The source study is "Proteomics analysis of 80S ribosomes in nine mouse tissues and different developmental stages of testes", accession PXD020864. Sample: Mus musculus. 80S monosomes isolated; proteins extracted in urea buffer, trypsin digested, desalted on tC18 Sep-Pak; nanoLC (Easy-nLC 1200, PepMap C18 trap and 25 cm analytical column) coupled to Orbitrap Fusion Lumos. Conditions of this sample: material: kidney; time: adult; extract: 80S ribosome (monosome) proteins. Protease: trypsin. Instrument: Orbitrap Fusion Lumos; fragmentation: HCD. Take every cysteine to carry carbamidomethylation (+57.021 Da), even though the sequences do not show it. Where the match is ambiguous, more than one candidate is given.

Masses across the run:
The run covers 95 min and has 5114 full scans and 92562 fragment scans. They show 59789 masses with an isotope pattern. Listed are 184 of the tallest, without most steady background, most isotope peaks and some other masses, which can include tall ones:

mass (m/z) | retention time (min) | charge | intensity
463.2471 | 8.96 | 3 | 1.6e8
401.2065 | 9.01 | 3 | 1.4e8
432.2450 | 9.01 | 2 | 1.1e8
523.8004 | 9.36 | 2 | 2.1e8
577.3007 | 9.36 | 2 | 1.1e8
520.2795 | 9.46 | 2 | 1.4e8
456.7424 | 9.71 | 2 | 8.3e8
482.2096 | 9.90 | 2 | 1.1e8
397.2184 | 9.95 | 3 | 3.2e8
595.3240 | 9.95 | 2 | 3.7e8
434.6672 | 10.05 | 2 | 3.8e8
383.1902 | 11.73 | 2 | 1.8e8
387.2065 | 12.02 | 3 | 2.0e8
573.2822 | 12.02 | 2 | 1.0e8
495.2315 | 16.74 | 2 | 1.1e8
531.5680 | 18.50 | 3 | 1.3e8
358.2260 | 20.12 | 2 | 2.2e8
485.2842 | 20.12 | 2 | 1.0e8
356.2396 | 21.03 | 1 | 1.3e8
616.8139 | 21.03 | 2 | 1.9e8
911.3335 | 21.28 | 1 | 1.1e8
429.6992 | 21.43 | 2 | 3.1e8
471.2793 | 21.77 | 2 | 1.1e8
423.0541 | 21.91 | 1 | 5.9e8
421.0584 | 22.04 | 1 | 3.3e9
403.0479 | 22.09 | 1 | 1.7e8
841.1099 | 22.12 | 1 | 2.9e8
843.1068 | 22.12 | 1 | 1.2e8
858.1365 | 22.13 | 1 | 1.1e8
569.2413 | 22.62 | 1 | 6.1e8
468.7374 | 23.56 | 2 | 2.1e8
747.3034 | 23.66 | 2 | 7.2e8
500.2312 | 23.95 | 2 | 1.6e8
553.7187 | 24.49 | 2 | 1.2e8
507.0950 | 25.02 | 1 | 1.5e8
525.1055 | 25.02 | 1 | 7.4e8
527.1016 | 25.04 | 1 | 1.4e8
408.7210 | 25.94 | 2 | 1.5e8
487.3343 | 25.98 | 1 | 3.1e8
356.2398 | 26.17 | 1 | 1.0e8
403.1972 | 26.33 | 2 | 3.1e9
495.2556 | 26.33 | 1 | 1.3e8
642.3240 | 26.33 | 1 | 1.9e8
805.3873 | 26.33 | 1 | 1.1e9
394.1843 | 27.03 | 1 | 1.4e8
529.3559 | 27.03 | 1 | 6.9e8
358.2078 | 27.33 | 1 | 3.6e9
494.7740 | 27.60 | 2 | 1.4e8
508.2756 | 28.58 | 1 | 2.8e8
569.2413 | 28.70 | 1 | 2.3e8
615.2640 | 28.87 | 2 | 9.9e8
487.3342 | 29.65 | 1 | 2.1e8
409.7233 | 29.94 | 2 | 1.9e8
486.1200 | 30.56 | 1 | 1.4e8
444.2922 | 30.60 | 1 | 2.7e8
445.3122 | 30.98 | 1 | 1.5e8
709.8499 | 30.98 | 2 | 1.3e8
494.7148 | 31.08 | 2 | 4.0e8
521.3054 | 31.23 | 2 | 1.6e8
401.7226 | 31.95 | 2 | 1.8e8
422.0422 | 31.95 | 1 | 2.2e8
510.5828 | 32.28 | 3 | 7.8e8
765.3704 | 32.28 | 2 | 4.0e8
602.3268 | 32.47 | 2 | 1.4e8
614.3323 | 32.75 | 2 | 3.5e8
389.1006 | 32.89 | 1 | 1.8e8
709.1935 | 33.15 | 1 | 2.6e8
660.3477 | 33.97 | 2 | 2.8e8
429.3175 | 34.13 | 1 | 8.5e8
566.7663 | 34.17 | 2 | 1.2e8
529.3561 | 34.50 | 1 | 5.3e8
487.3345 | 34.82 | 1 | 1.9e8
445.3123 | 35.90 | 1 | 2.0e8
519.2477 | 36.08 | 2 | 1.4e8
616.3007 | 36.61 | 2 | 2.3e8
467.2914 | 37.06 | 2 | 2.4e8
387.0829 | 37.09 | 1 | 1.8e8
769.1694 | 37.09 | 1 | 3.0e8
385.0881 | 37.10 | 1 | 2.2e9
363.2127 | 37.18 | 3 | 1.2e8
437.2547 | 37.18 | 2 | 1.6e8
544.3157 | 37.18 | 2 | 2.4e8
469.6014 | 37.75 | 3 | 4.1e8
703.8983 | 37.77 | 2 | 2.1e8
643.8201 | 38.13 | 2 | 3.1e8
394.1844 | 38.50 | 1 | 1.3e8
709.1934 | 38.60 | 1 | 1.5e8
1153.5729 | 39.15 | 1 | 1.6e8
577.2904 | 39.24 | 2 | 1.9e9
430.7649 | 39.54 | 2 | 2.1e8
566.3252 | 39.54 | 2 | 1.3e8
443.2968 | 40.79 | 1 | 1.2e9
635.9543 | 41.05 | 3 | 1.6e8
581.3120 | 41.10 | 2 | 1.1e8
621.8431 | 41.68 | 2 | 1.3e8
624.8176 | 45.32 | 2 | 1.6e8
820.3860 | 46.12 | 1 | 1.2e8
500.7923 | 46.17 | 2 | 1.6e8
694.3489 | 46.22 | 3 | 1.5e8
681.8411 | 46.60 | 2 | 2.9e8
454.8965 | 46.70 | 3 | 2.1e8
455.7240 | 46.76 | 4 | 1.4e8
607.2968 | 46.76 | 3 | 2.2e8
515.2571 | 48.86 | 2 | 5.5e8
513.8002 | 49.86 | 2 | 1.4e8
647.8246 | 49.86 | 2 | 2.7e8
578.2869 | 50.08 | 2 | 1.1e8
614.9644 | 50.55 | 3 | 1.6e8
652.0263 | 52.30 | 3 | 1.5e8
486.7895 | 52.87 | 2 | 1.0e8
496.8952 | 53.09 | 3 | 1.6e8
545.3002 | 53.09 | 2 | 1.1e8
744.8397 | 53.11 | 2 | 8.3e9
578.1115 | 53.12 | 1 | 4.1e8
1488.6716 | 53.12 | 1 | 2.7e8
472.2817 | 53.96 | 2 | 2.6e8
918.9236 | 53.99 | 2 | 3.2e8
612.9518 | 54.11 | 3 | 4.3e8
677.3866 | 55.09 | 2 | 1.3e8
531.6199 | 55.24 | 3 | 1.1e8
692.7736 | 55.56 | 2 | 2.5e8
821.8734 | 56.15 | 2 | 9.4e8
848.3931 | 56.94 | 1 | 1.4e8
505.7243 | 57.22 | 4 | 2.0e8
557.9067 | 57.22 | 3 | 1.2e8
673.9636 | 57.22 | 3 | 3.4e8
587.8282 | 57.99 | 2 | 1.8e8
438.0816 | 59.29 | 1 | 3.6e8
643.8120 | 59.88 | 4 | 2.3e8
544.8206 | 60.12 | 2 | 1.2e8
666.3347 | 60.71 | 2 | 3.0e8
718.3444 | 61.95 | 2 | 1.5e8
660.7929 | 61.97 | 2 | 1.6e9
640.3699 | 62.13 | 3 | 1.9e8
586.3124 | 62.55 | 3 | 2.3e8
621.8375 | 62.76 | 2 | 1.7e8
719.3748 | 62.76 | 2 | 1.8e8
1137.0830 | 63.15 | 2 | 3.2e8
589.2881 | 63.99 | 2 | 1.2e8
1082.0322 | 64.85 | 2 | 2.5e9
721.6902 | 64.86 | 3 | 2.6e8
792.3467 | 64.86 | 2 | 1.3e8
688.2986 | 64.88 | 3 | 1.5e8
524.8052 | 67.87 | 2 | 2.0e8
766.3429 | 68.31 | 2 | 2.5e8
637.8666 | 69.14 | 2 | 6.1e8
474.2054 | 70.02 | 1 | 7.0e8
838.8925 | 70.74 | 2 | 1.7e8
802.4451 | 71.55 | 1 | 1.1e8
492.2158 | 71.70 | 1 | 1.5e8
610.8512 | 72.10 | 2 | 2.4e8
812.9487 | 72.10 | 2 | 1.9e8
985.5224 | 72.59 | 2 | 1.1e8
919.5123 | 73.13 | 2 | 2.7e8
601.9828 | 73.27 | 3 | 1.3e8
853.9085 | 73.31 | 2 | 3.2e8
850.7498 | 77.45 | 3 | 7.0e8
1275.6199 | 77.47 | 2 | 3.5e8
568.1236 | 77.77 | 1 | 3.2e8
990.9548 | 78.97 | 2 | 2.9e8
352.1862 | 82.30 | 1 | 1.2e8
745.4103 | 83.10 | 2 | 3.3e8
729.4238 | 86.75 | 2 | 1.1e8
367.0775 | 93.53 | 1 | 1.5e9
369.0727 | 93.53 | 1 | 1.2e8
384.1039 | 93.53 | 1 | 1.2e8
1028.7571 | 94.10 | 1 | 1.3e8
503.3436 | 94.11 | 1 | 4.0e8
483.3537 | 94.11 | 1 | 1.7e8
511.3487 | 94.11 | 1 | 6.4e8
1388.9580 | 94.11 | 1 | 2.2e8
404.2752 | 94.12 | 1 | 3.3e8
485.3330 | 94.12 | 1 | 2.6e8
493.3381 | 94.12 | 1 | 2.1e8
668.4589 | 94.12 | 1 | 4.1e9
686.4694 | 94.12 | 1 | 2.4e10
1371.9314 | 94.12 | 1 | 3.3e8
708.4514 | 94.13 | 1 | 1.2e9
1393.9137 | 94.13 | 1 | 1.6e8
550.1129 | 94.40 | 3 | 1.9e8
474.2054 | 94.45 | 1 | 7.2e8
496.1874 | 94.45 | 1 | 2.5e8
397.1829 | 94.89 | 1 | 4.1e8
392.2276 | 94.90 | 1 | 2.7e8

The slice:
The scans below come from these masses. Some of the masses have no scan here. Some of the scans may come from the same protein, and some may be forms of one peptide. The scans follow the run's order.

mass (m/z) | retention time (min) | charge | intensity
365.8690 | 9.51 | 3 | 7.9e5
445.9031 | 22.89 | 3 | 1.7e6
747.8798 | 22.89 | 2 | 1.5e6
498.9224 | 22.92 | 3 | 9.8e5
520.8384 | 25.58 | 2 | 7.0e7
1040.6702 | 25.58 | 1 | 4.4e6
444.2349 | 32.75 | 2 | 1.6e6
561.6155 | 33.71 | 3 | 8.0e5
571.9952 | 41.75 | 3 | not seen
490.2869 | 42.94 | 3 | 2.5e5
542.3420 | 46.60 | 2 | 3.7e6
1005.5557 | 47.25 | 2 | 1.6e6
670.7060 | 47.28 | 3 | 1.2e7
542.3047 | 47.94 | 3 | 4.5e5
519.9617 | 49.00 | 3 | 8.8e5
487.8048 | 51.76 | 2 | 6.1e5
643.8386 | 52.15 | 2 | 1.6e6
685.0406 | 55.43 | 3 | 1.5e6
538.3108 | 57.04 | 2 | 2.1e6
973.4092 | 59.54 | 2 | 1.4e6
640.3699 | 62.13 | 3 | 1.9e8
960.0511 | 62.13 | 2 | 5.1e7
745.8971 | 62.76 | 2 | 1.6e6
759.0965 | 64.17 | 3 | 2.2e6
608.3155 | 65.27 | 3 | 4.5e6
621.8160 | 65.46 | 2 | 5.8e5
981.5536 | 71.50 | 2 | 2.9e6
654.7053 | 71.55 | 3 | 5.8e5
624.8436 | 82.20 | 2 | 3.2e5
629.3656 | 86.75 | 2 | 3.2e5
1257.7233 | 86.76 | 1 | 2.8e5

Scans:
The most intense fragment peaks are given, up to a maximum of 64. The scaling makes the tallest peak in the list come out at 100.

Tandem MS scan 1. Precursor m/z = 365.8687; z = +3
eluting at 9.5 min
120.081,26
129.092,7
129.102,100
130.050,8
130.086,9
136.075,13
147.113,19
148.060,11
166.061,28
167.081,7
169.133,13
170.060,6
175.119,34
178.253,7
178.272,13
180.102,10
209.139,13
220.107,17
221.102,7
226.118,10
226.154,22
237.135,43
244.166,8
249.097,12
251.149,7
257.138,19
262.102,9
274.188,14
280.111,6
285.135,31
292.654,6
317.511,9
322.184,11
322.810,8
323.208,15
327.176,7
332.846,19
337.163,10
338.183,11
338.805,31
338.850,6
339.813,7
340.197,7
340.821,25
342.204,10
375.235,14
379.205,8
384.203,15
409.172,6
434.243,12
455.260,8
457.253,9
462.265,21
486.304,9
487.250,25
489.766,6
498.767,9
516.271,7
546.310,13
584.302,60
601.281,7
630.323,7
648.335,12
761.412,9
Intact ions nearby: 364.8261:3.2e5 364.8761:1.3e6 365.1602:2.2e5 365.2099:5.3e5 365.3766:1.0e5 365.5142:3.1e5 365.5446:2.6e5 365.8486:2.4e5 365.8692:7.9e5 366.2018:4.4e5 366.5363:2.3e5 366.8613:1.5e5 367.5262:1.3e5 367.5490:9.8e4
Fragment matches: 148.060 (y1); 262.102 (y2); 487.250 (y4); 584.302 (y5); 292.654 (y5(2+)); 498.767 (y8(2+)); 332.846 (y8(3+)); 237.135 (b2); 384.203 (b3); 130.050 (y1-H2O); 489.766 (y8-H2O(2+)); 209.139 (a2); 323.208 (internal-KPP); 340.197 (internal-PKN); 120.081 (imm F)
Suggested sequence: VHFKPPKNE
Confidence: 99%
Could also be: none
From: Protein MIX23 (Mix23, Q8R3Q6)

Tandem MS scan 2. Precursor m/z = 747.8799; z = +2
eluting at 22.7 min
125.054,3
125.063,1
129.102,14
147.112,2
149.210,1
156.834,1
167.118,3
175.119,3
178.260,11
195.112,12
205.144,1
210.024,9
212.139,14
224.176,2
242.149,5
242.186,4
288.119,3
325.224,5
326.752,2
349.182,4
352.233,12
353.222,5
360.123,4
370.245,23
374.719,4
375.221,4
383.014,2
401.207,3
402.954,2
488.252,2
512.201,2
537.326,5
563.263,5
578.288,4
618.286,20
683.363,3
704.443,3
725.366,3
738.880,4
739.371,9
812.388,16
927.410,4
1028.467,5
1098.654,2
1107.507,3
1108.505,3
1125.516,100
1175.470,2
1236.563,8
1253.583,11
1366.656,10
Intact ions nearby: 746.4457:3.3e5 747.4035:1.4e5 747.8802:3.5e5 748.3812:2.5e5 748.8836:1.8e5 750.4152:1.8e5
Fragment matches: 175.119 (y1); 349.182 (y3); 578.288 (y5); 725.366 (y6); 812.388 (y7); 927.410 (y8); 1028.467 (y9); 1125.516 (y10); 563.263 (y10(2+)); 1253.583 (y11); 1366.656 (y12); 242.186 (b2); 370.245 (b3); 1107.507 (y10-H2O); 618.286 (y11-H2O(2+)); 224.176 (b2-H2O); 352.233 (b3-H2O); 353.222 (b3-NH3); 738.880 (precursor-H2O(2+)); 739.371 (precursor-NH3(2+)); 242.149 (internal-LQ); 1108.505 (y10-H2O 13C)
Suggested sequence: KLQPTDSFTQSSR
Confidence: 99%
Could also be: none
From: Phenazine biosynthesis-like domain-containing protein 1 (Pbld1, Q9DCG6)

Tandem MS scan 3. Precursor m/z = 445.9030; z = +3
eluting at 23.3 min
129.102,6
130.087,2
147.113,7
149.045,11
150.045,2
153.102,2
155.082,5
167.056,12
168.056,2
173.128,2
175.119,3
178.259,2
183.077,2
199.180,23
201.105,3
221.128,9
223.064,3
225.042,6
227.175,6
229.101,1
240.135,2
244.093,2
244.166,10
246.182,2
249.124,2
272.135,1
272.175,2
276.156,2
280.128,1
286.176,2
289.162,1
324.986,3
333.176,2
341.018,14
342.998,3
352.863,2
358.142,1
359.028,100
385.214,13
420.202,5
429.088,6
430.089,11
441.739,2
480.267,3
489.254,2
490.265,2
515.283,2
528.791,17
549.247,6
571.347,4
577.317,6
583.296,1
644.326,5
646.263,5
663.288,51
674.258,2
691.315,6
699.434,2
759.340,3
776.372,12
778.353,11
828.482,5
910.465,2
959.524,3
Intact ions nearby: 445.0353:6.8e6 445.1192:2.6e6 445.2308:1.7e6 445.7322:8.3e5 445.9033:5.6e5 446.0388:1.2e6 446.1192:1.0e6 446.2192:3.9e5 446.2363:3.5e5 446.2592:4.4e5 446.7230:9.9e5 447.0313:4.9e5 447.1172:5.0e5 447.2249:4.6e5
Fragment matches: 147.113 (y1); 244.166 (y2); 227.175 (b2); 129.102 (y1-H2O); 130.087 (y1-NH3); 199.180 (a2)
Suggested sequence: ILNSFSVM[+15.9949]PSPK
Confidence: 45%
Could also be: none
From: Tubulin beta-1 chain (Tubb1, A2AQ07), if the peptide is right

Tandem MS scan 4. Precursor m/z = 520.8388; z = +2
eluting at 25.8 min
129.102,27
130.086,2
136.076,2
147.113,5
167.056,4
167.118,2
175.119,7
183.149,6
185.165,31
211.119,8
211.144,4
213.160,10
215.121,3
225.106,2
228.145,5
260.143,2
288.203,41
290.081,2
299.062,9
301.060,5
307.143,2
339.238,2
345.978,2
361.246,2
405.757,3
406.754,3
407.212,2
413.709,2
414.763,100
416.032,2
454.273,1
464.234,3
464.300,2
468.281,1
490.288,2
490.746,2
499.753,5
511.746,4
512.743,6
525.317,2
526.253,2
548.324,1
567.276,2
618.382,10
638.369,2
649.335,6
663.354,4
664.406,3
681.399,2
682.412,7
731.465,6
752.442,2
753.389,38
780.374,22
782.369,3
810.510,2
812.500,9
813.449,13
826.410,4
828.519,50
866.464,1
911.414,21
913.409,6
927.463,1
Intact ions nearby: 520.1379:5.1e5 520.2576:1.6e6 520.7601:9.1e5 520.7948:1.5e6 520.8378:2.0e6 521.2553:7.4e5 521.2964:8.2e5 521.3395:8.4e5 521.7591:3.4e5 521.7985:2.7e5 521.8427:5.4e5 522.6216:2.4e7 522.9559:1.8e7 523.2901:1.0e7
Fragment matches: 147.113 (y1); 361.246 (y3); 490.288 (y4); 618.382 (y5); 731.465 (y6); 828.519 (y7); 414.763 (y7(2+)); 464.300 (y8(2+)); 213.160 (b2); 129.102 (y1-H2O); 130.086 (y1-NH3); 810.510 (y7-H2O); 405.757 (y7-H2O(2+)); 185.165 (a2); 183.149 (internal-PL-CO); 211.144 (internal-PL); 339.238 (internal-PLK); 468.281 (internal-PLKE); 682.412 (internal-PLKETI)
Suggested sequence: LVPLKETIK
Confidence: 99%
Could also be: none
From: ATP synthase F(1) complex catalytic subunit beta, mitochondrial (Atp5f1b, P56480)

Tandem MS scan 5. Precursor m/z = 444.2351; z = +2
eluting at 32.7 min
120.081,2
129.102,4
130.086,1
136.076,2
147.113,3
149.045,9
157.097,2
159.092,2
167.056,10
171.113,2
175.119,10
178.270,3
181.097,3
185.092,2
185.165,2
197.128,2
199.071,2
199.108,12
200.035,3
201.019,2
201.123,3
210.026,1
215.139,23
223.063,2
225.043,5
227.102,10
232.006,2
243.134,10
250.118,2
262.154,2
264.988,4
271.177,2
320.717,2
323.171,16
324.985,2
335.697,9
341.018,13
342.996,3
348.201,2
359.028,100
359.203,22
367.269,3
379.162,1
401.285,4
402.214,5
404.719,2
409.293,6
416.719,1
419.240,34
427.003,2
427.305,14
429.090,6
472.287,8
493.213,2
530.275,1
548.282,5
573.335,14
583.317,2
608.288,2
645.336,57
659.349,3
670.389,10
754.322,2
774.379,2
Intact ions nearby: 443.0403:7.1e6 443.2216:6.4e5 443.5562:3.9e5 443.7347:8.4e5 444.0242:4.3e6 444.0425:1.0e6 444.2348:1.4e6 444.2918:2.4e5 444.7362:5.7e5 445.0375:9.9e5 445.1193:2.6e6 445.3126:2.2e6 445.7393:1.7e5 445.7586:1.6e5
Fragment matches: 175.119 (y1); 419.240 (y3); 548.282 (y4); 645.336 (y5); 323.171 (y5(2+)); 774.379 (y6); 243.134 (b2); 402.214 (y3-NH3); 530.275 (y4-H2O); 215.139 (a2); 120.081 (imm F)
Suggested sequence: IEPEPFR
Confidence: 99%
Could also be: none
From: Glutathione synthetase (Gss, P51855)

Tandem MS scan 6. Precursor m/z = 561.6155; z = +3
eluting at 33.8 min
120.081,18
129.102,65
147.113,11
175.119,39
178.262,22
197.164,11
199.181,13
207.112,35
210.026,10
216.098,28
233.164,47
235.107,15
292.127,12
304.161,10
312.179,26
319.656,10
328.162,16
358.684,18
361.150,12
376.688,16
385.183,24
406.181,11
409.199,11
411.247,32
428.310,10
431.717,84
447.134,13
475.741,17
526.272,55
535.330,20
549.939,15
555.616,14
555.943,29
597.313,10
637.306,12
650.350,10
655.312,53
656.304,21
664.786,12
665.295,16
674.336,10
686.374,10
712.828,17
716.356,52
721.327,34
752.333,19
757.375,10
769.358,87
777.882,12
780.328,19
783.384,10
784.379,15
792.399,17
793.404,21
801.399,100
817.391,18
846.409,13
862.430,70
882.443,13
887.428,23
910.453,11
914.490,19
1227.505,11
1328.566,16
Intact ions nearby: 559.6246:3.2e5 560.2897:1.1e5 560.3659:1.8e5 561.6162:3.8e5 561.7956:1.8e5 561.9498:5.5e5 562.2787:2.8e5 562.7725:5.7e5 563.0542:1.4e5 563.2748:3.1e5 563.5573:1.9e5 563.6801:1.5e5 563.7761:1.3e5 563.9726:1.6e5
Fragment matches: 175.119 (y1); 312.179 (y2); 411.247 (y3); 526.272 (y4); 655.312 (y5); 328.162 (y5(2+)); 769.358 (y6); 385.183 (y6(2+)); 882.443 (y7); 1227.505 (y10); 1328.566 (y11); 664.786 (y11(2+)); 721.327 (y12(2+)); 777.882 (y13(2+)); 686.374 (b6); 801.399 (b7); 914.490 (b8); 637.306 (y5-H2O); 752.333 (y6-NH3); 712.828 (y12-NH3(2+)); 783.384 (b7-H2O); 784.379 (b7-NH3); 555.616 (precursor-H2O(3+)); 555.943 (precursor-NH3(3+)); 447.134 (internal-TDDD)
Suggested sequence: KLLTDDDLNEDVHR
Confidence: 99%
Could also be: none
From: Cytochrome P450 7B1 (Cyp7b1, Q60991)

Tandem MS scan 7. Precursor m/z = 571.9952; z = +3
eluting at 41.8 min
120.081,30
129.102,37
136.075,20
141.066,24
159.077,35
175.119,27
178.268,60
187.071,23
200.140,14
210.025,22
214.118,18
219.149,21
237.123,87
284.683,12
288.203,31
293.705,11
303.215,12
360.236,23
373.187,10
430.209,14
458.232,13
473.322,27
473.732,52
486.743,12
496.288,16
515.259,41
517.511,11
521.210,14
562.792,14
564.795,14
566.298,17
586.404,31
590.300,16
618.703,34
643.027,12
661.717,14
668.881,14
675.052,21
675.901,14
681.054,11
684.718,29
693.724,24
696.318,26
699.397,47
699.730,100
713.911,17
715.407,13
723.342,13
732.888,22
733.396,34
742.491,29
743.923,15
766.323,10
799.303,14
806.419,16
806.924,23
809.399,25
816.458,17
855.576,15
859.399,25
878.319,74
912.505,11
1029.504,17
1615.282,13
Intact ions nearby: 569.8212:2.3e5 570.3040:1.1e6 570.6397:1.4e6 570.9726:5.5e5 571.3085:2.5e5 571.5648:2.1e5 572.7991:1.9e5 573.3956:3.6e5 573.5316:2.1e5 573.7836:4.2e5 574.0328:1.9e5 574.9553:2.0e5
Fragment matches: 175.119 (y1); 303.215 (y2); 360.236 (y3); 473.322 (y4); 586.404 (y5); 293.705 (y5(2+)); 742.491 (y7); 855.576 (y8); 743.923 (y13(2+)); 496.288 (y13(3+)); 859.399 (b7); 430.209 (b7(2+)); 486.743 (b8(2+)); 1029.504 (b9); 515.259 (b9(2+)); 564.795 (b10(2+)); 668.881 (b12-H2O(2+)); 200.140 (a2)
Suggested sequence: NLHHEVELGVLLGKR
Confidence: 99%
Could also be: none
From: Oxaloacetate tautomerase FAHD1, mitochondrial (Fahd1, Q8R0F8)

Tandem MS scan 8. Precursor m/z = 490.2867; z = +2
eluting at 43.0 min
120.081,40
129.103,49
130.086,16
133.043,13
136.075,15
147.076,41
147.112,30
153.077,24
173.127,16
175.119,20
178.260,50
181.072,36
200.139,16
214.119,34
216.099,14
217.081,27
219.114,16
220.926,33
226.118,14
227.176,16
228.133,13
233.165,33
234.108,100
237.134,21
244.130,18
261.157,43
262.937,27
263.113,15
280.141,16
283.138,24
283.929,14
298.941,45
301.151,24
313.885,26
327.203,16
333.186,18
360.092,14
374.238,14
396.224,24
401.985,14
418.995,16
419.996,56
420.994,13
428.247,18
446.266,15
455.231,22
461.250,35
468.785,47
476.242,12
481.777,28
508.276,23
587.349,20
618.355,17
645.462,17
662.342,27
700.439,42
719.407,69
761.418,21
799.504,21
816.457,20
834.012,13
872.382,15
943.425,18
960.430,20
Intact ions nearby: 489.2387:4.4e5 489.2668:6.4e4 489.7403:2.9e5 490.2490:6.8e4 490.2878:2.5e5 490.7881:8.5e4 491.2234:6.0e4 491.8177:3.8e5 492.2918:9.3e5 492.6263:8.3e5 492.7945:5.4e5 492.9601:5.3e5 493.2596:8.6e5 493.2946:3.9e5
Fragment matches: 147.112 (y1); 261.157 (y2); 374.238 (y3); 587.349 (y5); 700.439 (y6); 799.504 (y7); 181.072 (b1); 280.141 (b2); 719.407 (b6); 129.103 (y1-H2O); 130.086 (y1-NH3); 244.130 (y2-NH3); 153.077 (a1); 481.777 (precursor-NH3(2+)); 327.203 (internal-VLN)
Suggested sequence: [+43.0058]-HVLNVLNK
Confidence: 85%
Could also be: none
From: Glutathione synthetase (Gss, P51855)

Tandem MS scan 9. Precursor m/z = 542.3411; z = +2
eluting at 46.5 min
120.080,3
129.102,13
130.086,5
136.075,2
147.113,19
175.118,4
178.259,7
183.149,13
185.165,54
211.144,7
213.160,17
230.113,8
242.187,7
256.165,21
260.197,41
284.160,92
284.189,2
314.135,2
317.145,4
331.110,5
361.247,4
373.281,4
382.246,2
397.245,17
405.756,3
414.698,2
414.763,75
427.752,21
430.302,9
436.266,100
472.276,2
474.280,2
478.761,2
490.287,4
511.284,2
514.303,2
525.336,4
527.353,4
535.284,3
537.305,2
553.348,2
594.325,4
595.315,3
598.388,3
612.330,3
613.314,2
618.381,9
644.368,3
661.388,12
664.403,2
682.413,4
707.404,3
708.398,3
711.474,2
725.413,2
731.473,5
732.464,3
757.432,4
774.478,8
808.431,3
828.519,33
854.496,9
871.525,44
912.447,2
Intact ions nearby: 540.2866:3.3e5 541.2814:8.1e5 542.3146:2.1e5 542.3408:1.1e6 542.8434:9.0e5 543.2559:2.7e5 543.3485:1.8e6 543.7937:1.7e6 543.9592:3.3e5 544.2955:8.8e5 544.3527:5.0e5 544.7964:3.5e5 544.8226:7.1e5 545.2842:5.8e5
Compared with scan 4, the neutral mass is about 43.00 Da heavier. Shared peaks include scan 4's b2, y1, y3 and y4. Shifted by that mass, divided by the ion's charge: scan 4's y5 to 661.388, y6 to 774.478, y7 to 871.525, y7(2+) to 436.266.
Fragment matches: 147.113 (y1); 260.197 (y2); 361.247 (y3); 490.287 (y4); 661.388 (y5); 774.478 (y6); 871.525 (y7); 436.266 (y7(2+)); 213.160 (b2); 129.102 (y1-H2O); 130.086 (y1-NH3); 242.187 (y2-H2O); 472.276 (y4-H2O); 644.368 (y5-NH3); 854.496 (y7-NH3); 427.752 (y7-NH3(2+)); 185.165 (a2); 183.149 (internal-PL-CO); 211.144 (internal-PL); 382.246 (internal-PLK[+43.0058]); 511.284 (internal-PLK[+43.0058]E)
Suggested sequence: LVPLK[+43.0058]ETIK
Confidence: 90%
Could also be: none
From: ATP synthase F(1) complex catalytic subunit beta, mitochondrial (Atp5f1b, P56480)

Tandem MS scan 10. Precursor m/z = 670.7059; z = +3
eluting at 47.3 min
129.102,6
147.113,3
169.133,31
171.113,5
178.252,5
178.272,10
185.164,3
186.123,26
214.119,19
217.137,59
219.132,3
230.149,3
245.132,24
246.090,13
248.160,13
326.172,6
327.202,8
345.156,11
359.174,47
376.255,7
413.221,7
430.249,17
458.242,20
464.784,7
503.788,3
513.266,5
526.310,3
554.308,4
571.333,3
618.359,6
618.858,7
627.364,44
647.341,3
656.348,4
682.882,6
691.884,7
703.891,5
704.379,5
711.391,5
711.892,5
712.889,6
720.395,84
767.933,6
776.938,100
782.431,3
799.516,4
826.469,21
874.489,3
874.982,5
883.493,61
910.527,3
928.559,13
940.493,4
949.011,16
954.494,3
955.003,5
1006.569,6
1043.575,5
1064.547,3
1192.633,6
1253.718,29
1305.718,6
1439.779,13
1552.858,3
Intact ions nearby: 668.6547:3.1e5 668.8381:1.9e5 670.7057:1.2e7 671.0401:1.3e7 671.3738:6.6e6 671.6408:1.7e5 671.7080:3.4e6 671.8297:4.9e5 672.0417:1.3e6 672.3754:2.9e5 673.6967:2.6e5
Fragment matches: 147.113 (y1); 248.160 (y2); 376.255 (y3); 799.516 (y7); 928.559 (y8); 464.784 (y8(2+)); 1043.575 (y9); 1253.718 (y11); 627.364 (y11(2+)); 691.884 (y12(2+)); 1439.779 (y13); 720.395 (y13(2+)); 1552.858 (y14); 776.938 (y14(2+)); 826.469 (y15(2+)); 883.493 (y16(2+)); 949.011 (y17(2+)); 245.132 (b2); 359.174 (b3); 458.242 (b4); 129.102 (y1-H2O); 230.149 (y2-H2O); 618.359 (y11-H2O(2+)); 682.882 (y12-H2O(2+)); 711.391 (y13-H2O(2+)); 767.933 (y14-H2O(2+)); 874.489 (y16-H2O(2+)); 874.982 (y16-NH3(2+)); 940.493 (y17-NH3(2+)); 1064.547 (b10-H2O); 217.137 (a2); 430.249 (a4); 171.113 (internal-IG); 186.123 (internal-NV-CO); 214.119 (internal-NV); 246.090 (internal-MN); 326.172 (internal-PID); 327.202 (internal-NVI); 345.156 (internal-MNV); 618.858 (y11-H2O(2+) 13C); 711.892 (y13-H2O(2+) 13C)
Suggested sequence: IMNVIGEPIDERGPIKTK
Confidence: 99%
Could also be: none
From: ATP synthase F(1) complex catalytic subunit beta, mitochondrial (Atp5f1b, P56480)

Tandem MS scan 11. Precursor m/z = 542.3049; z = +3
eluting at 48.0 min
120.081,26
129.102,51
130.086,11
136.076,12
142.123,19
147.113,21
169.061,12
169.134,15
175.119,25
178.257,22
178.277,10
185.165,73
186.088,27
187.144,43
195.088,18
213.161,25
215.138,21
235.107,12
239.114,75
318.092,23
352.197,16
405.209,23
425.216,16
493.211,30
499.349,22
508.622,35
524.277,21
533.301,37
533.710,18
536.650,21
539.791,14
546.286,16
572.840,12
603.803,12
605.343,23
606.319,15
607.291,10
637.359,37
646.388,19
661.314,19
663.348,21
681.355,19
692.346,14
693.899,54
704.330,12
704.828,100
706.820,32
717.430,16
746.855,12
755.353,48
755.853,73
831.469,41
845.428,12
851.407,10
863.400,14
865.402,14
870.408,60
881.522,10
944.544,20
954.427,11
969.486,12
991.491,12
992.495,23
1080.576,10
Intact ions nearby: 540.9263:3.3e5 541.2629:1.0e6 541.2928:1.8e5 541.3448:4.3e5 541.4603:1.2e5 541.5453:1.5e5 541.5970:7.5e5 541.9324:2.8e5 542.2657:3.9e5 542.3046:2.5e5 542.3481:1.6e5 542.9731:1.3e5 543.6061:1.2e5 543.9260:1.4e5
Fragment matches: 175.119 (y1); 405.209 (y3); 533.301 (y4); 646.388 (y5); 717.430 (y6); 831.469 (y7); 944.544 (y8); 572.840 (y10(2+)); 637.359 (y11(2+)); 693.899 (y12(2+)); 508.622 (y13(3+)); 239.114 (b2); 352.197 (b3); 681.355 (b6); 663.348 (b6-H2O)
Suggested sequence: THIETVINALKTER
Confidence: 99%
Could also be: none
From: AP-2 complex subunit alpha-2 (Ap2a2, P17427)

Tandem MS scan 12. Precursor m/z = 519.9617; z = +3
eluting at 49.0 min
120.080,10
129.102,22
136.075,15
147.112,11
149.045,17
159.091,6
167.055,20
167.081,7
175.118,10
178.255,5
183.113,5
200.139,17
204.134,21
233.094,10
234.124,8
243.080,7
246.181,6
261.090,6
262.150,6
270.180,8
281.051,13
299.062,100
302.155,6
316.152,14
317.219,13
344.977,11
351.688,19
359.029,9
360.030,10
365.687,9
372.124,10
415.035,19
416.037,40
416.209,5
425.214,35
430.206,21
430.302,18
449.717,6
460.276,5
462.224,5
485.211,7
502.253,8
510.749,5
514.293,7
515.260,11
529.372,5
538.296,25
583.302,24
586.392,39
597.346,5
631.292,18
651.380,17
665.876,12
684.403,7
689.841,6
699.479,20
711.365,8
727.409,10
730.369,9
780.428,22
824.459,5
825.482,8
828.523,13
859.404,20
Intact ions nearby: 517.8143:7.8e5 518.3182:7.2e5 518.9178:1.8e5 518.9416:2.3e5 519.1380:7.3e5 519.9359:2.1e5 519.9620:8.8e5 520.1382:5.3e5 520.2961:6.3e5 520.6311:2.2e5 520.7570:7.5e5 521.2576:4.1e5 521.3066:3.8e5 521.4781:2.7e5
Relative to scan 7, the neutral mass is about 156.10 Da lighter. The peaks in common include that scan's b7, b7(2+) and b9(2+). Shifted by that mass: scan 7's y2 to 147.112 (y1 here), y3 to 204.134 (y2 here), y4 to 317.219 (y3 here), y5 to 430.302 (y4 here), y7 to 586.392 (y6 here).
Fragment matches: 147.112 (y1); 204.134 (y2); 317.219 (y3); 430.302 (y4); 529.372 (y5); 586.392 (y6); 699.479 (y7); 828.523 (y8); 597.346 (y11(2+)); 665.876 (y12(2+)); 502.253 (b4); 631.292 (b5); 316.152 (b5(2+)); 730.369 (b6); 365.687 (b6(2+)); 859.404 (b7); 430.206 (b7(2+)); 515.260 (b9(2+)); 129.102 (y1-H2O); 200.139 (a2); 514.293 (precursor-NH3(3+)); 270.180 (internal-LGV)
Suggested sequence: NLHHEVELGVLLGK
Confidence: 99%
Could also be: none
From: Oxaloacetate tautomerase FAHD1, mitochondrial (Fahd1, Q8R0F8)
Likely also present: EMELIYSR/2 at m/z 520.76, with 175.118 (y1); 261.090 (b2); 262.150 (y2); 425.214 (y3); 538.296 (y4); 651.380 (y5); 780.428 (y6)

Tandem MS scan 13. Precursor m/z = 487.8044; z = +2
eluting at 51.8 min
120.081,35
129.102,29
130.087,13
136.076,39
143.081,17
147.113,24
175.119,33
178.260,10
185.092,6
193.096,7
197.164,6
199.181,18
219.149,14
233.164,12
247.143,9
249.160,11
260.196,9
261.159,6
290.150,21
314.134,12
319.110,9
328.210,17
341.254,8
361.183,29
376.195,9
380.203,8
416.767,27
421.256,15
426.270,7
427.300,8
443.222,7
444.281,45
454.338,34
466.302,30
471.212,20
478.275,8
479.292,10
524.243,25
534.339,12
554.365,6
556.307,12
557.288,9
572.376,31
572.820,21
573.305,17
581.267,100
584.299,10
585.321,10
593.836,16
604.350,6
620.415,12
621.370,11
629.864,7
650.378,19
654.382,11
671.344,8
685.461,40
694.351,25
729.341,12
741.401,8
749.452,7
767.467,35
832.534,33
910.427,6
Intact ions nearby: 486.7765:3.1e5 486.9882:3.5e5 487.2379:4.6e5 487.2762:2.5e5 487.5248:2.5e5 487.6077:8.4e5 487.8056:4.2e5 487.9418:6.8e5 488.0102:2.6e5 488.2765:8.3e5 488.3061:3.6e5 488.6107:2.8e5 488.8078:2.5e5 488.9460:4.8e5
Fragment matches: 175.119 (y1); 290.150 (y2); 444.281 (b4); 685.461 (b6); 426.270 (b4-H2O); 479.292 (precursor-NH3(2+))
Suggested sequence: KLTTLKDR
Confidence: 45%
Could also be: none
From: Single-strand DNA endonuclease ASTE1 (Aste1, Q8BIR2), if the peptide is right
Likely also present: YLRPPNTSLFVR/3 at m/z 488.28, with 421.256 (y3); 534.339 (y4); 621.370 (y5); 741.401 (b6)

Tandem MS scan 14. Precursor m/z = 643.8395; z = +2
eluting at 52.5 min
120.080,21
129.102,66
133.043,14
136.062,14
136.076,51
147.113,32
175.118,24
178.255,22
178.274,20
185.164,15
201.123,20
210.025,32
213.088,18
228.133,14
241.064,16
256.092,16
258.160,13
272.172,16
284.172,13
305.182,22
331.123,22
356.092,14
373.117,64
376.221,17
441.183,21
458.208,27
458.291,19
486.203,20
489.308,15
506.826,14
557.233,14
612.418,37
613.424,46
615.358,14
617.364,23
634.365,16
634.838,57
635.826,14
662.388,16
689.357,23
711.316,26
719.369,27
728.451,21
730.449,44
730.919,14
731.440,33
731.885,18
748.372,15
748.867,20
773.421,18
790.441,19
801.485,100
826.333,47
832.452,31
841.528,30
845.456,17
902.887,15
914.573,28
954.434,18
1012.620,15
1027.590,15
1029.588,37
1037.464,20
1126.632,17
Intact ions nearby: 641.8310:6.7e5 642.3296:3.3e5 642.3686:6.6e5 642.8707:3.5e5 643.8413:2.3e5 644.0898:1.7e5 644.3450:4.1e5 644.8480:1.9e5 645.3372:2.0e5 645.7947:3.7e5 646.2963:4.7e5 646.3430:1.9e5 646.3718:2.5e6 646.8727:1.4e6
Fragment matches: 147.113 (y1); 305.182 (y3); 376.221 (y4); 489.308 (y5); 617.364 (y6); 730.449 (y7); 801.485 (y8); 914.573 (y9); 1029.588 (y10); 1126.632 (y11); 373.117 (b3); 486.203 (b4); 557.233 (b5); 129.102 (y1-H2O); 133.043 (a1); 458.208 (a4); 634.838 (precursor-H2O(2+))
Suggested sequence: CPDIAIQLAGTK
Confidence: 99%
Could also be: none
From: Glutathione synthetase (Gss, P51855)

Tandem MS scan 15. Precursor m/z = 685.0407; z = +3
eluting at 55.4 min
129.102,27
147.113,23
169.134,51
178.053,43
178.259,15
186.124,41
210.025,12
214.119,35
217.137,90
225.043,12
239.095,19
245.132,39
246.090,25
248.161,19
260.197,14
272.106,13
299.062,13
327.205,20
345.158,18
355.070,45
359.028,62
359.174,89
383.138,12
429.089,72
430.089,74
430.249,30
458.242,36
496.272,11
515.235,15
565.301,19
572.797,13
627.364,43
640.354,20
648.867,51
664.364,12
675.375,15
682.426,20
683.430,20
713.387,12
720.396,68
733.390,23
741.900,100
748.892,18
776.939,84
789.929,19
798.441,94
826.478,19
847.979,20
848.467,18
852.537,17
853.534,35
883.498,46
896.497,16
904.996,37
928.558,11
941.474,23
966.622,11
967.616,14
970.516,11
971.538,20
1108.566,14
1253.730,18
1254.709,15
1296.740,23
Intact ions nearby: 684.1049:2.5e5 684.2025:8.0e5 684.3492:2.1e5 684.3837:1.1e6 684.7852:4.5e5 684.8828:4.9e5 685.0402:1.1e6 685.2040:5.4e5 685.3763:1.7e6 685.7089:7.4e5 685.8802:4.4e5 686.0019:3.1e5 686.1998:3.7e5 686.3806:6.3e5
Fragment matches: none made
Suggested sequence: not identified

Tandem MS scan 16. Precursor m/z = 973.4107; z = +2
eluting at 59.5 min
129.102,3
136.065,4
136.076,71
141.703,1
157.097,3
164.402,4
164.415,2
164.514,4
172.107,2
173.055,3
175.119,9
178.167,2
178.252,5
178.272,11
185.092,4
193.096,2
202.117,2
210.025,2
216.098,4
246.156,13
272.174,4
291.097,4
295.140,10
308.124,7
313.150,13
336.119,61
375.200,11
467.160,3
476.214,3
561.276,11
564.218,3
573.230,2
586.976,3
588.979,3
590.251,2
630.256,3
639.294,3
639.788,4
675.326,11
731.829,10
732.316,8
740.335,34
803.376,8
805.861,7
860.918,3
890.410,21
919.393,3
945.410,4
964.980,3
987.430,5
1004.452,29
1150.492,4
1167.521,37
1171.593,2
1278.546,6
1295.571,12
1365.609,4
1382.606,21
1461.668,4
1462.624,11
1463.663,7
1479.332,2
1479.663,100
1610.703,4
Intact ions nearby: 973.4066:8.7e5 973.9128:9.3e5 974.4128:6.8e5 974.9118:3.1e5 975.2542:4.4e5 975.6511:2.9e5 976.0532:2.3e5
Fragment matches: 175.119 (y1); 246.156 (y2); 375.200 (y3); 561.276 (y4); 675.326 (y5); 803.376 (y6); 890.410 (y7); 1004.452 (y8); 1167.521 (y9); 1295.571 (y10); 1382.606 (y11); 1479.663 (y12); 740.335 (y12(2+)); 1610.703 (y13); 805.861 (y13(2+)); 173.055 (b2); 336.119 (b3); 467.160 (b4); 564.218 (b5); 987.430 (y8-NH3); 1150.492 (y9-NH3); 1278.546 (y10-NH3); 639.294 (y10-H2O(2+)); 639.788 (y10-NH3(2+)); 1461.668 (y12-H2O); 1462.624 (y12-NH3); 731.829 (y12-NH3(2+)); 308.124 (a3); 157.097 (internal-PS-CO); 185.092 (internal-PS); 216.098 (internal-SQ); 295.140 (internal-PSQ-H2O); 313.150 (internal-PSQ); 476.214 (internal-PSQY); 136.076 (imm Y)
Suggested sequence: DGYMPSQYNSQNWEAR
Confidence: 99%
Could also be: none
From: Glutathione synthetase (Gss, P51855)

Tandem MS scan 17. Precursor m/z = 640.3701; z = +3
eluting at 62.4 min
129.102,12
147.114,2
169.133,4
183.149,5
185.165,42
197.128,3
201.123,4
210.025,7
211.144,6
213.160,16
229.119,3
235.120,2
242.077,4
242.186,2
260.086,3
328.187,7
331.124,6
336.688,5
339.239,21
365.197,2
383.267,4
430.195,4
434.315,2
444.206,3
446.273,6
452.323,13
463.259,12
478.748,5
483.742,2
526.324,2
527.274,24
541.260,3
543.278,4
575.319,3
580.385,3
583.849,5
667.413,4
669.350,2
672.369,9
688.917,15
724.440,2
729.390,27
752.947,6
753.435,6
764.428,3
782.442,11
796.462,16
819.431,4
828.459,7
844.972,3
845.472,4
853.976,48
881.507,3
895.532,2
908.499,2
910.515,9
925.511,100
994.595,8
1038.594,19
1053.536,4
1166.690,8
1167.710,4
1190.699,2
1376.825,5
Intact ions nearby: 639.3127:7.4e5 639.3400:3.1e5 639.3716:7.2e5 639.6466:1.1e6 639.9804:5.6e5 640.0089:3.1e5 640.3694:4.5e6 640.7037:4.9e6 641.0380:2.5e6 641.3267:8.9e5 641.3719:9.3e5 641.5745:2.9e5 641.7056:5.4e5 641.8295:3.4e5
Fragment matches: 446.273 (y4); 575.319 (y5); 672.369 (y6); 336.688 (y6(2+)); 729.390 (y7); 365.197 (y7(2+)); 828.459 (y8); 925.511 (y9); 463.259 (y9(2+)); 1038.594 (y10); 1166.690 (y11); 583.849 (y11(2+)); 1376.825 (y13); 688.917 (y13(2+)); 724.440 (y14(2+)); 752.947 (y15(2+)); 796.462 (y16(2+)); 853.976 (y17(2+)); 910.515 (y18(2+)); 213.160 (b2); 328.187 (b3); 543.278 (b6); 881.507 (b9); 994.595 (b10); 844.972 (y17-H2O(2+)); 185.165 (a2); 169.133 (internal-PV-CO); 183.149 (internal-PI-CO); 197.128 (internal-PV); 201.123 (internal-LD-CO); 211.144 (internal-PI); 229.119 (internal-LD); 242.077 (internal-DSG-H2O); 242.186 (internal-IK); 260.086 (internal-DSG); 331.124 (internal-DSGA); 339.239 (internal-PIK); 452.323 (internal-PIKI); 845.472 (y17-H2O(2+) 13C)
Suggested sequence: VLDSGAPIKIPVGPETLGR
Confidence: 99%
Could also be: none
From: ATP synthase F(1) complex catalytic subunit beta, mitochondrial (Atp5f1b, P56480)

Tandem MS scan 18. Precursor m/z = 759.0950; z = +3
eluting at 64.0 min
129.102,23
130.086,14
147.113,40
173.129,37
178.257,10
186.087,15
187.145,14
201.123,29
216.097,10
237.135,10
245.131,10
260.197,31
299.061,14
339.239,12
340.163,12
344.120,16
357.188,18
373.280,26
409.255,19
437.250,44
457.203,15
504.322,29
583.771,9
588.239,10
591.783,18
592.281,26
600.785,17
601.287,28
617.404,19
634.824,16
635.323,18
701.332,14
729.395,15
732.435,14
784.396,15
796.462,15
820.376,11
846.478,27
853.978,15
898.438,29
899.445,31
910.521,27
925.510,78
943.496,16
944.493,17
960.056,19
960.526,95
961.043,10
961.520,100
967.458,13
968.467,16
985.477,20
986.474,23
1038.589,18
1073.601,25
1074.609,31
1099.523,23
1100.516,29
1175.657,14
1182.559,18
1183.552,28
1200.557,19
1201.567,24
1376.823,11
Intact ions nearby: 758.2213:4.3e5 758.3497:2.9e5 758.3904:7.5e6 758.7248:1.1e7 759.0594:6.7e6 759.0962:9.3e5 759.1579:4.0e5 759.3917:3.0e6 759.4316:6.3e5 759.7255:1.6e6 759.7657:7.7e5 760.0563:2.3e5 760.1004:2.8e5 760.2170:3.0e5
Fragment matches: 729.395 (y7); 925.510 (y9); 1038.589 (y10); 1376.823 (y13); 796.462 (y16(2+)); 853.978 (y17(2+)); 910.521 (y18(2+)); 960.056 (y19(2+)); 186.087 (b2); 357.188 (b3); 899.445 (b9); 340.163 (b3-NH3)
Suggested sequence: GQK[+43.0058]VLDSGAPIKIPVGPETLGR
Confidence: 40%
Could also be: none
From: ATP synthase F(1) complex catalytic subunit beta, mitochondrial (Atp5f1b, P56480), if the peptide is right

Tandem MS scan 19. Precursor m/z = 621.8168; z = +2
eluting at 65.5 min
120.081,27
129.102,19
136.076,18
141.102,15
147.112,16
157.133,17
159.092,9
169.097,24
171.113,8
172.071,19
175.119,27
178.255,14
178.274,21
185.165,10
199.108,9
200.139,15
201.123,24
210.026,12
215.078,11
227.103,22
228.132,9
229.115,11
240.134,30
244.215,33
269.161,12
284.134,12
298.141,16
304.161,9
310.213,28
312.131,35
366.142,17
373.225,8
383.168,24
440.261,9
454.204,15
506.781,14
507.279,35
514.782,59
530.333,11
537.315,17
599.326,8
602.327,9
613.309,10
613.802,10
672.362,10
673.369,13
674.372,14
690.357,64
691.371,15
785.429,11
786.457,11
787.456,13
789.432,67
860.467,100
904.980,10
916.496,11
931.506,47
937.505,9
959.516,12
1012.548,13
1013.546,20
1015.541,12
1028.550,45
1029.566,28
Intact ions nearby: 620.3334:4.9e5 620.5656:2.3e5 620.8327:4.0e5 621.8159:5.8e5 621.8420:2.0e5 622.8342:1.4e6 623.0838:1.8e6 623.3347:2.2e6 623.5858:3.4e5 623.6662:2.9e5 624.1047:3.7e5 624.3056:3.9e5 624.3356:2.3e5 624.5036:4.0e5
Fragment matches: 175.119 (y1); 304.161 (y2); 530.333 (y4); 690.357 (y5); 789.432 (y6); 860.467 (y7); 931.506 (y8); 1028.550 (y9); 514.782 (y9(2+)); 215.078 (b2); 312.131 (b3); 383.168 (b4); 454.204 (b5); 366.142 (b4-NH3); 284.134 (a3); 613.309 (precursor-NH3(2+)); 141.102 (internal-PA-CO); 169.097 (internal-PA); 171.113 (internal-AV); 240.134 (internal-PAA)
Suggested sequence: [+43.0058]-GNPAAVCLLER
Confidence: 90%
Could also be: none
From: Phenazine biosynthesis-like domain-containing protein 1 (Pbld1, Q9DCG6) (or a close relative)

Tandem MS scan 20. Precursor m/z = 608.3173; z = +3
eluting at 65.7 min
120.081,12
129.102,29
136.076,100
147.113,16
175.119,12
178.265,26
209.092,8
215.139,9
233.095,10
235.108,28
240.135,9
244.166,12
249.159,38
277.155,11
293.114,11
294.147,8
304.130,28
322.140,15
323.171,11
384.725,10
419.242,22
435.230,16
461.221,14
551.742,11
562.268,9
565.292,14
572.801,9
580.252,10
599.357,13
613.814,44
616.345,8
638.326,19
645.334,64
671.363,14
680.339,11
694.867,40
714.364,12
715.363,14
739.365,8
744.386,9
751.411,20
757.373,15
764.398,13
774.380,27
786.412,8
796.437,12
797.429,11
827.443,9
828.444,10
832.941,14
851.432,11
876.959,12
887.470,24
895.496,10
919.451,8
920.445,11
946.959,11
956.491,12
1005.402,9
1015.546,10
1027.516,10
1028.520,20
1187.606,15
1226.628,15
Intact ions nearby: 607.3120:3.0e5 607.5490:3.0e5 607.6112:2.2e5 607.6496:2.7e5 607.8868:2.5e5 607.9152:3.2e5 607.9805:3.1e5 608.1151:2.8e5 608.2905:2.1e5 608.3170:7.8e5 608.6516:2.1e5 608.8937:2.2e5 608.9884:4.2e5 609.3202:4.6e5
Against scan 5, this peptide measures about 935.47 Da heavier. Shared peaks include that scan's y1, y3, y5, y5(2+) and y6.
Fragment matches: 175.119 (y1); 419.242 (y3); 645.334 (y5); 323.171 (y5(2+)); 774.380 (y6); 887.470 (y7); 1015.546 (y8); 572.801 (y9(2+)); 694.867 (y11(2+)); 751.411 (y12(2+)); 832.941 (y13(2+)); 322.140 (b3); 435.230 (b4); 304.130 (b3-H2O); 919.451 (b8-NH3); 294.147 (a3); 249.159 (internal-YI-CO); 277.155 (internal-YI); 120.081 (imm F); 136.076 (imm Y)
Suggested sequence: ASYILMEKIEPEPFR
Confidence: 99%
Could also be: none
From: Glutathione synthetase (Gss, P51855)

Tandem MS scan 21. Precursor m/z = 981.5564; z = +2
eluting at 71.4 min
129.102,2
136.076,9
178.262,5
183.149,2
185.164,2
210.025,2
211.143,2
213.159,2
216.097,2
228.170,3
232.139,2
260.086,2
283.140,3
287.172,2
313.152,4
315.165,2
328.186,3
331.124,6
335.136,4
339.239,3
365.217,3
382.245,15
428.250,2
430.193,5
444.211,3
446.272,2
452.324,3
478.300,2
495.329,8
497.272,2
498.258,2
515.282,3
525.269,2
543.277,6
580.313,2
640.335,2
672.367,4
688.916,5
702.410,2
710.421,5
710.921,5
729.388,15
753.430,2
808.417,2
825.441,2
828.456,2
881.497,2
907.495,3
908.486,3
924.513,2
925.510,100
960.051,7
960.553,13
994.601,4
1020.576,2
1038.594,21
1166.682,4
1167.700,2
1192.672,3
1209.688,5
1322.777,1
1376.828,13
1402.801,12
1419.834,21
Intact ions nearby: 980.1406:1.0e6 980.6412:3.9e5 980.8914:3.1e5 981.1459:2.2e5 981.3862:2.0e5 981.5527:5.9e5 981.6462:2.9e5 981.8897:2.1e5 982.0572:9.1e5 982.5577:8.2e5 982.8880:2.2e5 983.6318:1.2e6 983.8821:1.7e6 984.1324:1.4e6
Against scan 17, the neutral mass is about 43.01 Da heavier. The peaks in common include that scan's b3, b6, y4, y6, y7, y8, y9 and y10. Shifted by that mass, divided by the ion's charge: that scan's b9 to 924.513, y11 to 1209.688, y13 to 1419.834, y13(2+) to 710.421.
Fragment matches: 232.139 (y2); 446.272 (y4); 672.367 (y6); 729.388 (y7); 828.456 (y8); 925.510 (y9); 1038.594 (y10); 1209.688 (y11); 1322.777 (y12); 1419.834 (y13); 710.421 (y13(2+)); 213.159 (b2); 328.186 (b3); 543.277 (b6); 640.335 (b7); 924.513 (b9); 908.486 (y9-NH3); 1192.672 (y11-NH3); 1402.801 (y13-NH3); 525.269 (b6-H2O); 907.495 (b9-NH3); 1020.576 (b10-NH3); 185.164 (a2); 515.282 (a6); 183.149 (internal-PI-CO); 211.143 (internal-PI); 216.097 (internal-SGA); 260.086 (internal-DSG); 313.152 (internal-SGAP); 331.124 (internal-DSGA); 382.245 (internal-PIK[+43.0058]); 495.329 (internal-PIK[+43.0058]I); 498.258 (internal-PETLG); 710.921 (y13(2+) 13C)
Suggested sequence: VLDSGAPIK[+43.0058]IPVGPETLGR
Confidence: 90%
Could also be: none
From: ATP synthase F(1) complex catalytic subunit beta, mitochondrial (Atp5f1b, P56480)

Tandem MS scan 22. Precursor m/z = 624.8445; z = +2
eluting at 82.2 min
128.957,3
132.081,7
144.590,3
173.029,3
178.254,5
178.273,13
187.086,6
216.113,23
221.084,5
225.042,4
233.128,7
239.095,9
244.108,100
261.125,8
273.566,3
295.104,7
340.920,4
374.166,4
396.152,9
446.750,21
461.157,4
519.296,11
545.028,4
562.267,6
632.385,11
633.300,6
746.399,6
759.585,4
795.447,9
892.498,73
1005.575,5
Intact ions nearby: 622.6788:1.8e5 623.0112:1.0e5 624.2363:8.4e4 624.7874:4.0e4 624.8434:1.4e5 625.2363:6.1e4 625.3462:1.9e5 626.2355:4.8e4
Fragment matches: 519.296 (y5); 632.385 (y6); 795.447 (y7); 892.498 (y8); 446.750 (y8(2+)); 1005.575 (y9); 244.108 (b2); 216.113 (a2); 233.128 (internal-PY-CO); 261.125 (internal-PY); 562.267 (internal-PYLGM)
Suggested sequence: GWLPYLGMALK
Confidence: 99%
Could also be: none
From: Cytochrome P450 7B1 (Cyp7b1, Q60991)

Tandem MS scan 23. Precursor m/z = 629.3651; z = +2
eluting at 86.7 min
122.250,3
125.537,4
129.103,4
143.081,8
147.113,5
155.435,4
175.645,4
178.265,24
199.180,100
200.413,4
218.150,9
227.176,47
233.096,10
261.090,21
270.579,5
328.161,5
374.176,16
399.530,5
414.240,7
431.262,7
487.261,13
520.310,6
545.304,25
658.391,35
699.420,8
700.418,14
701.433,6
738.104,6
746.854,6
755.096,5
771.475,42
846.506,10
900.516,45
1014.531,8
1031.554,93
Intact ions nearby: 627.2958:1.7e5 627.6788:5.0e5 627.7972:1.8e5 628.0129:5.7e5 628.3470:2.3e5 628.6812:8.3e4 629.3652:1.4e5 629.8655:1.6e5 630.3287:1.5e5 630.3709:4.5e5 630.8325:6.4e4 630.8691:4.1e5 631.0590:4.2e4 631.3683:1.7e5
Fragment matches: 147.113 (y1); 218.150 (y2); 431.262 (y4); 545.304 (y5); 658.391 (y6); 771.475 (y7); 900.516 (y8); 1031.554 (y9); 227.176 (b2); 487.261 (b4); 129.103 (y1-H2O); 414.240 (y4-NH3); 1014.531 (y9-NH3); 199.180 (a2); 233.096 (internal-ME-CO); 261.090 (internal-ME); 328.161 (internal-NNV); 374.176 (internal-IME)
Suggested sequence: LIMELINNVAK
Confidence: 99%
Could also be: none
From: ATP synthase F(1) complex catalytic subunit beta, mitochondrial (Atp5f1b, P56480)

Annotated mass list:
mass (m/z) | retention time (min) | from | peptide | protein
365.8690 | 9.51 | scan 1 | VHFKPPKNE | Mix23
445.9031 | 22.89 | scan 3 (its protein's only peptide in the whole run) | ILNSFSVM[+15.9949]PSPK (only a guess) | Tubb1, if the peptide is right (rests on one peptide)
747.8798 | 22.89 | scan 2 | KLQPTDSFTQSSR | Pbld1
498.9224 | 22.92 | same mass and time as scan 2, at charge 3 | KLQPTDSFTQSSR | Pbld1
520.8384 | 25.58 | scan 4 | LVPLKETIK | Atp5f1b
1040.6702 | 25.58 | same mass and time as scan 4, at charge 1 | LVPLKETIK | Atp5f1b
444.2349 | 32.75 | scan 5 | IEPEPFR | Gss
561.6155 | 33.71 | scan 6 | KLLTDDDLNEDVHR | Cyp7b1
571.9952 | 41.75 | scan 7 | NLHHEVELGVLLGKR | Fahd1
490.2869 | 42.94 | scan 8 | [+43.0058]-HVLNVLNK | Gss
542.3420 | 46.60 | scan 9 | LVPLK[+43.0058]ETIK | Atp5f1b
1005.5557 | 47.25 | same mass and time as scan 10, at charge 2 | IMNVIGEPIDERGPIKTK | Atp5f1b
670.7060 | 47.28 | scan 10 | IMNVIGEPIDERGPIKTK | Atp5f1b
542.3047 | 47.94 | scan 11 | THIETVINALKTER | Ap2a2
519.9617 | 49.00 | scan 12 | NLHHEVELGVLLGK | Fahd1
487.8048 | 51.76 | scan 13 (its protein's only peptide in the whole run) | KLTTLKDR (only a guess) | Aste1, if the peptide is right (rests on one peptide)
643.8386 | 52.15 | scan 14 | CPDIAIQLAGTK | Gss
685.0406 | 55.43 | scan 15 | no label | -
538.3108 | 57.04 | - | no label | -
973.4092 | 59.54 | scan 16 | DGYMPSQYNSQNWEAR | Gss
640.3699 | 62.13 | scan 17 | VLDSGAPIKIPVGPETLGR | Atp5f1b
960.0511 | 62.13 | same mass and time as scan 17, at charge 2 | VLDSGAPIKIPVGPETLGR | Atp5f1b
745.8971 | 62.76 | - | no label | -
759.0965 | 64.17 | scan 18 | GQK[+43.0058]VLDSGAPIKIPVGPETLGR (only a guess) | Atp5f1b, if the peptide is right
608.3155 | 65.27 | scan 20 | ASYILMEKIEPEPFR | Gss
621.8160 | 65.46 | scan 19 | [+43.0058]-GNPAAVCLLER | Pbld1 (or a close relative)
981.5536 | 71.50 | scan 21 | VLDSGAPIK[+43.0058]IPVGPETLGR | Atp5f1b
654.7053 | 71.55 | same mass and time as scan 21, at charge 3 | VLDSGAPIK[+43.0058]IPVGPETLGR | Atp5f1b
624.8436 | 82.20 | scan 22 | GWLPYLGMALK | Cyp7b1
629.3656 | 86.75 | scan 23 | LIMELINNVAK | Atp5f1b
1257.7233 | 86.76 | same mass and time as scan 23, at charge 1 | LIMELINNVAK | Atp5f1b

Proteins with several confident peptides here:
- Scans 2 and 19: 2 peptides of Phenazine biosynthesis-like domain-containing protein 1 (Pbld1, Q9DCG6). These scans cover residues 18-28 and 52-64 of its 288 residues. 1 of the peptides could also come from a close relative.
- Scans 4, 9, 10, 17, 21 and 23: 4 peptides of ATP synthase F(1) complex catalytic subunit beta, mitochondrial (Atp5f1b, P56480). These scans cover residues 125-161, 215-225 and 481-489 of its 529 residues. Scan 18 may belong here too.
- Scans 5, 8, 14, 16 and 20: 5 peptides of Glutathione synthetase (Gss, P51855). These scans cover residues 165-172, 268-283, 294-305 and 393-407 of its 474 residues.
- Scans 6 and 22: 2 peptides of Cytochrome P450 7B1 (Cyp7b1, Q60991). These scans cover residues 49-59 and 125-138 of its 507 residues.
- Scans 7 and 12: 2 peptides of Oxaloacetate tautomerase FAHD1, mitochondrial (Fahd1, Q8R0F8). These scans cover residues 64-78 of its 221 residues.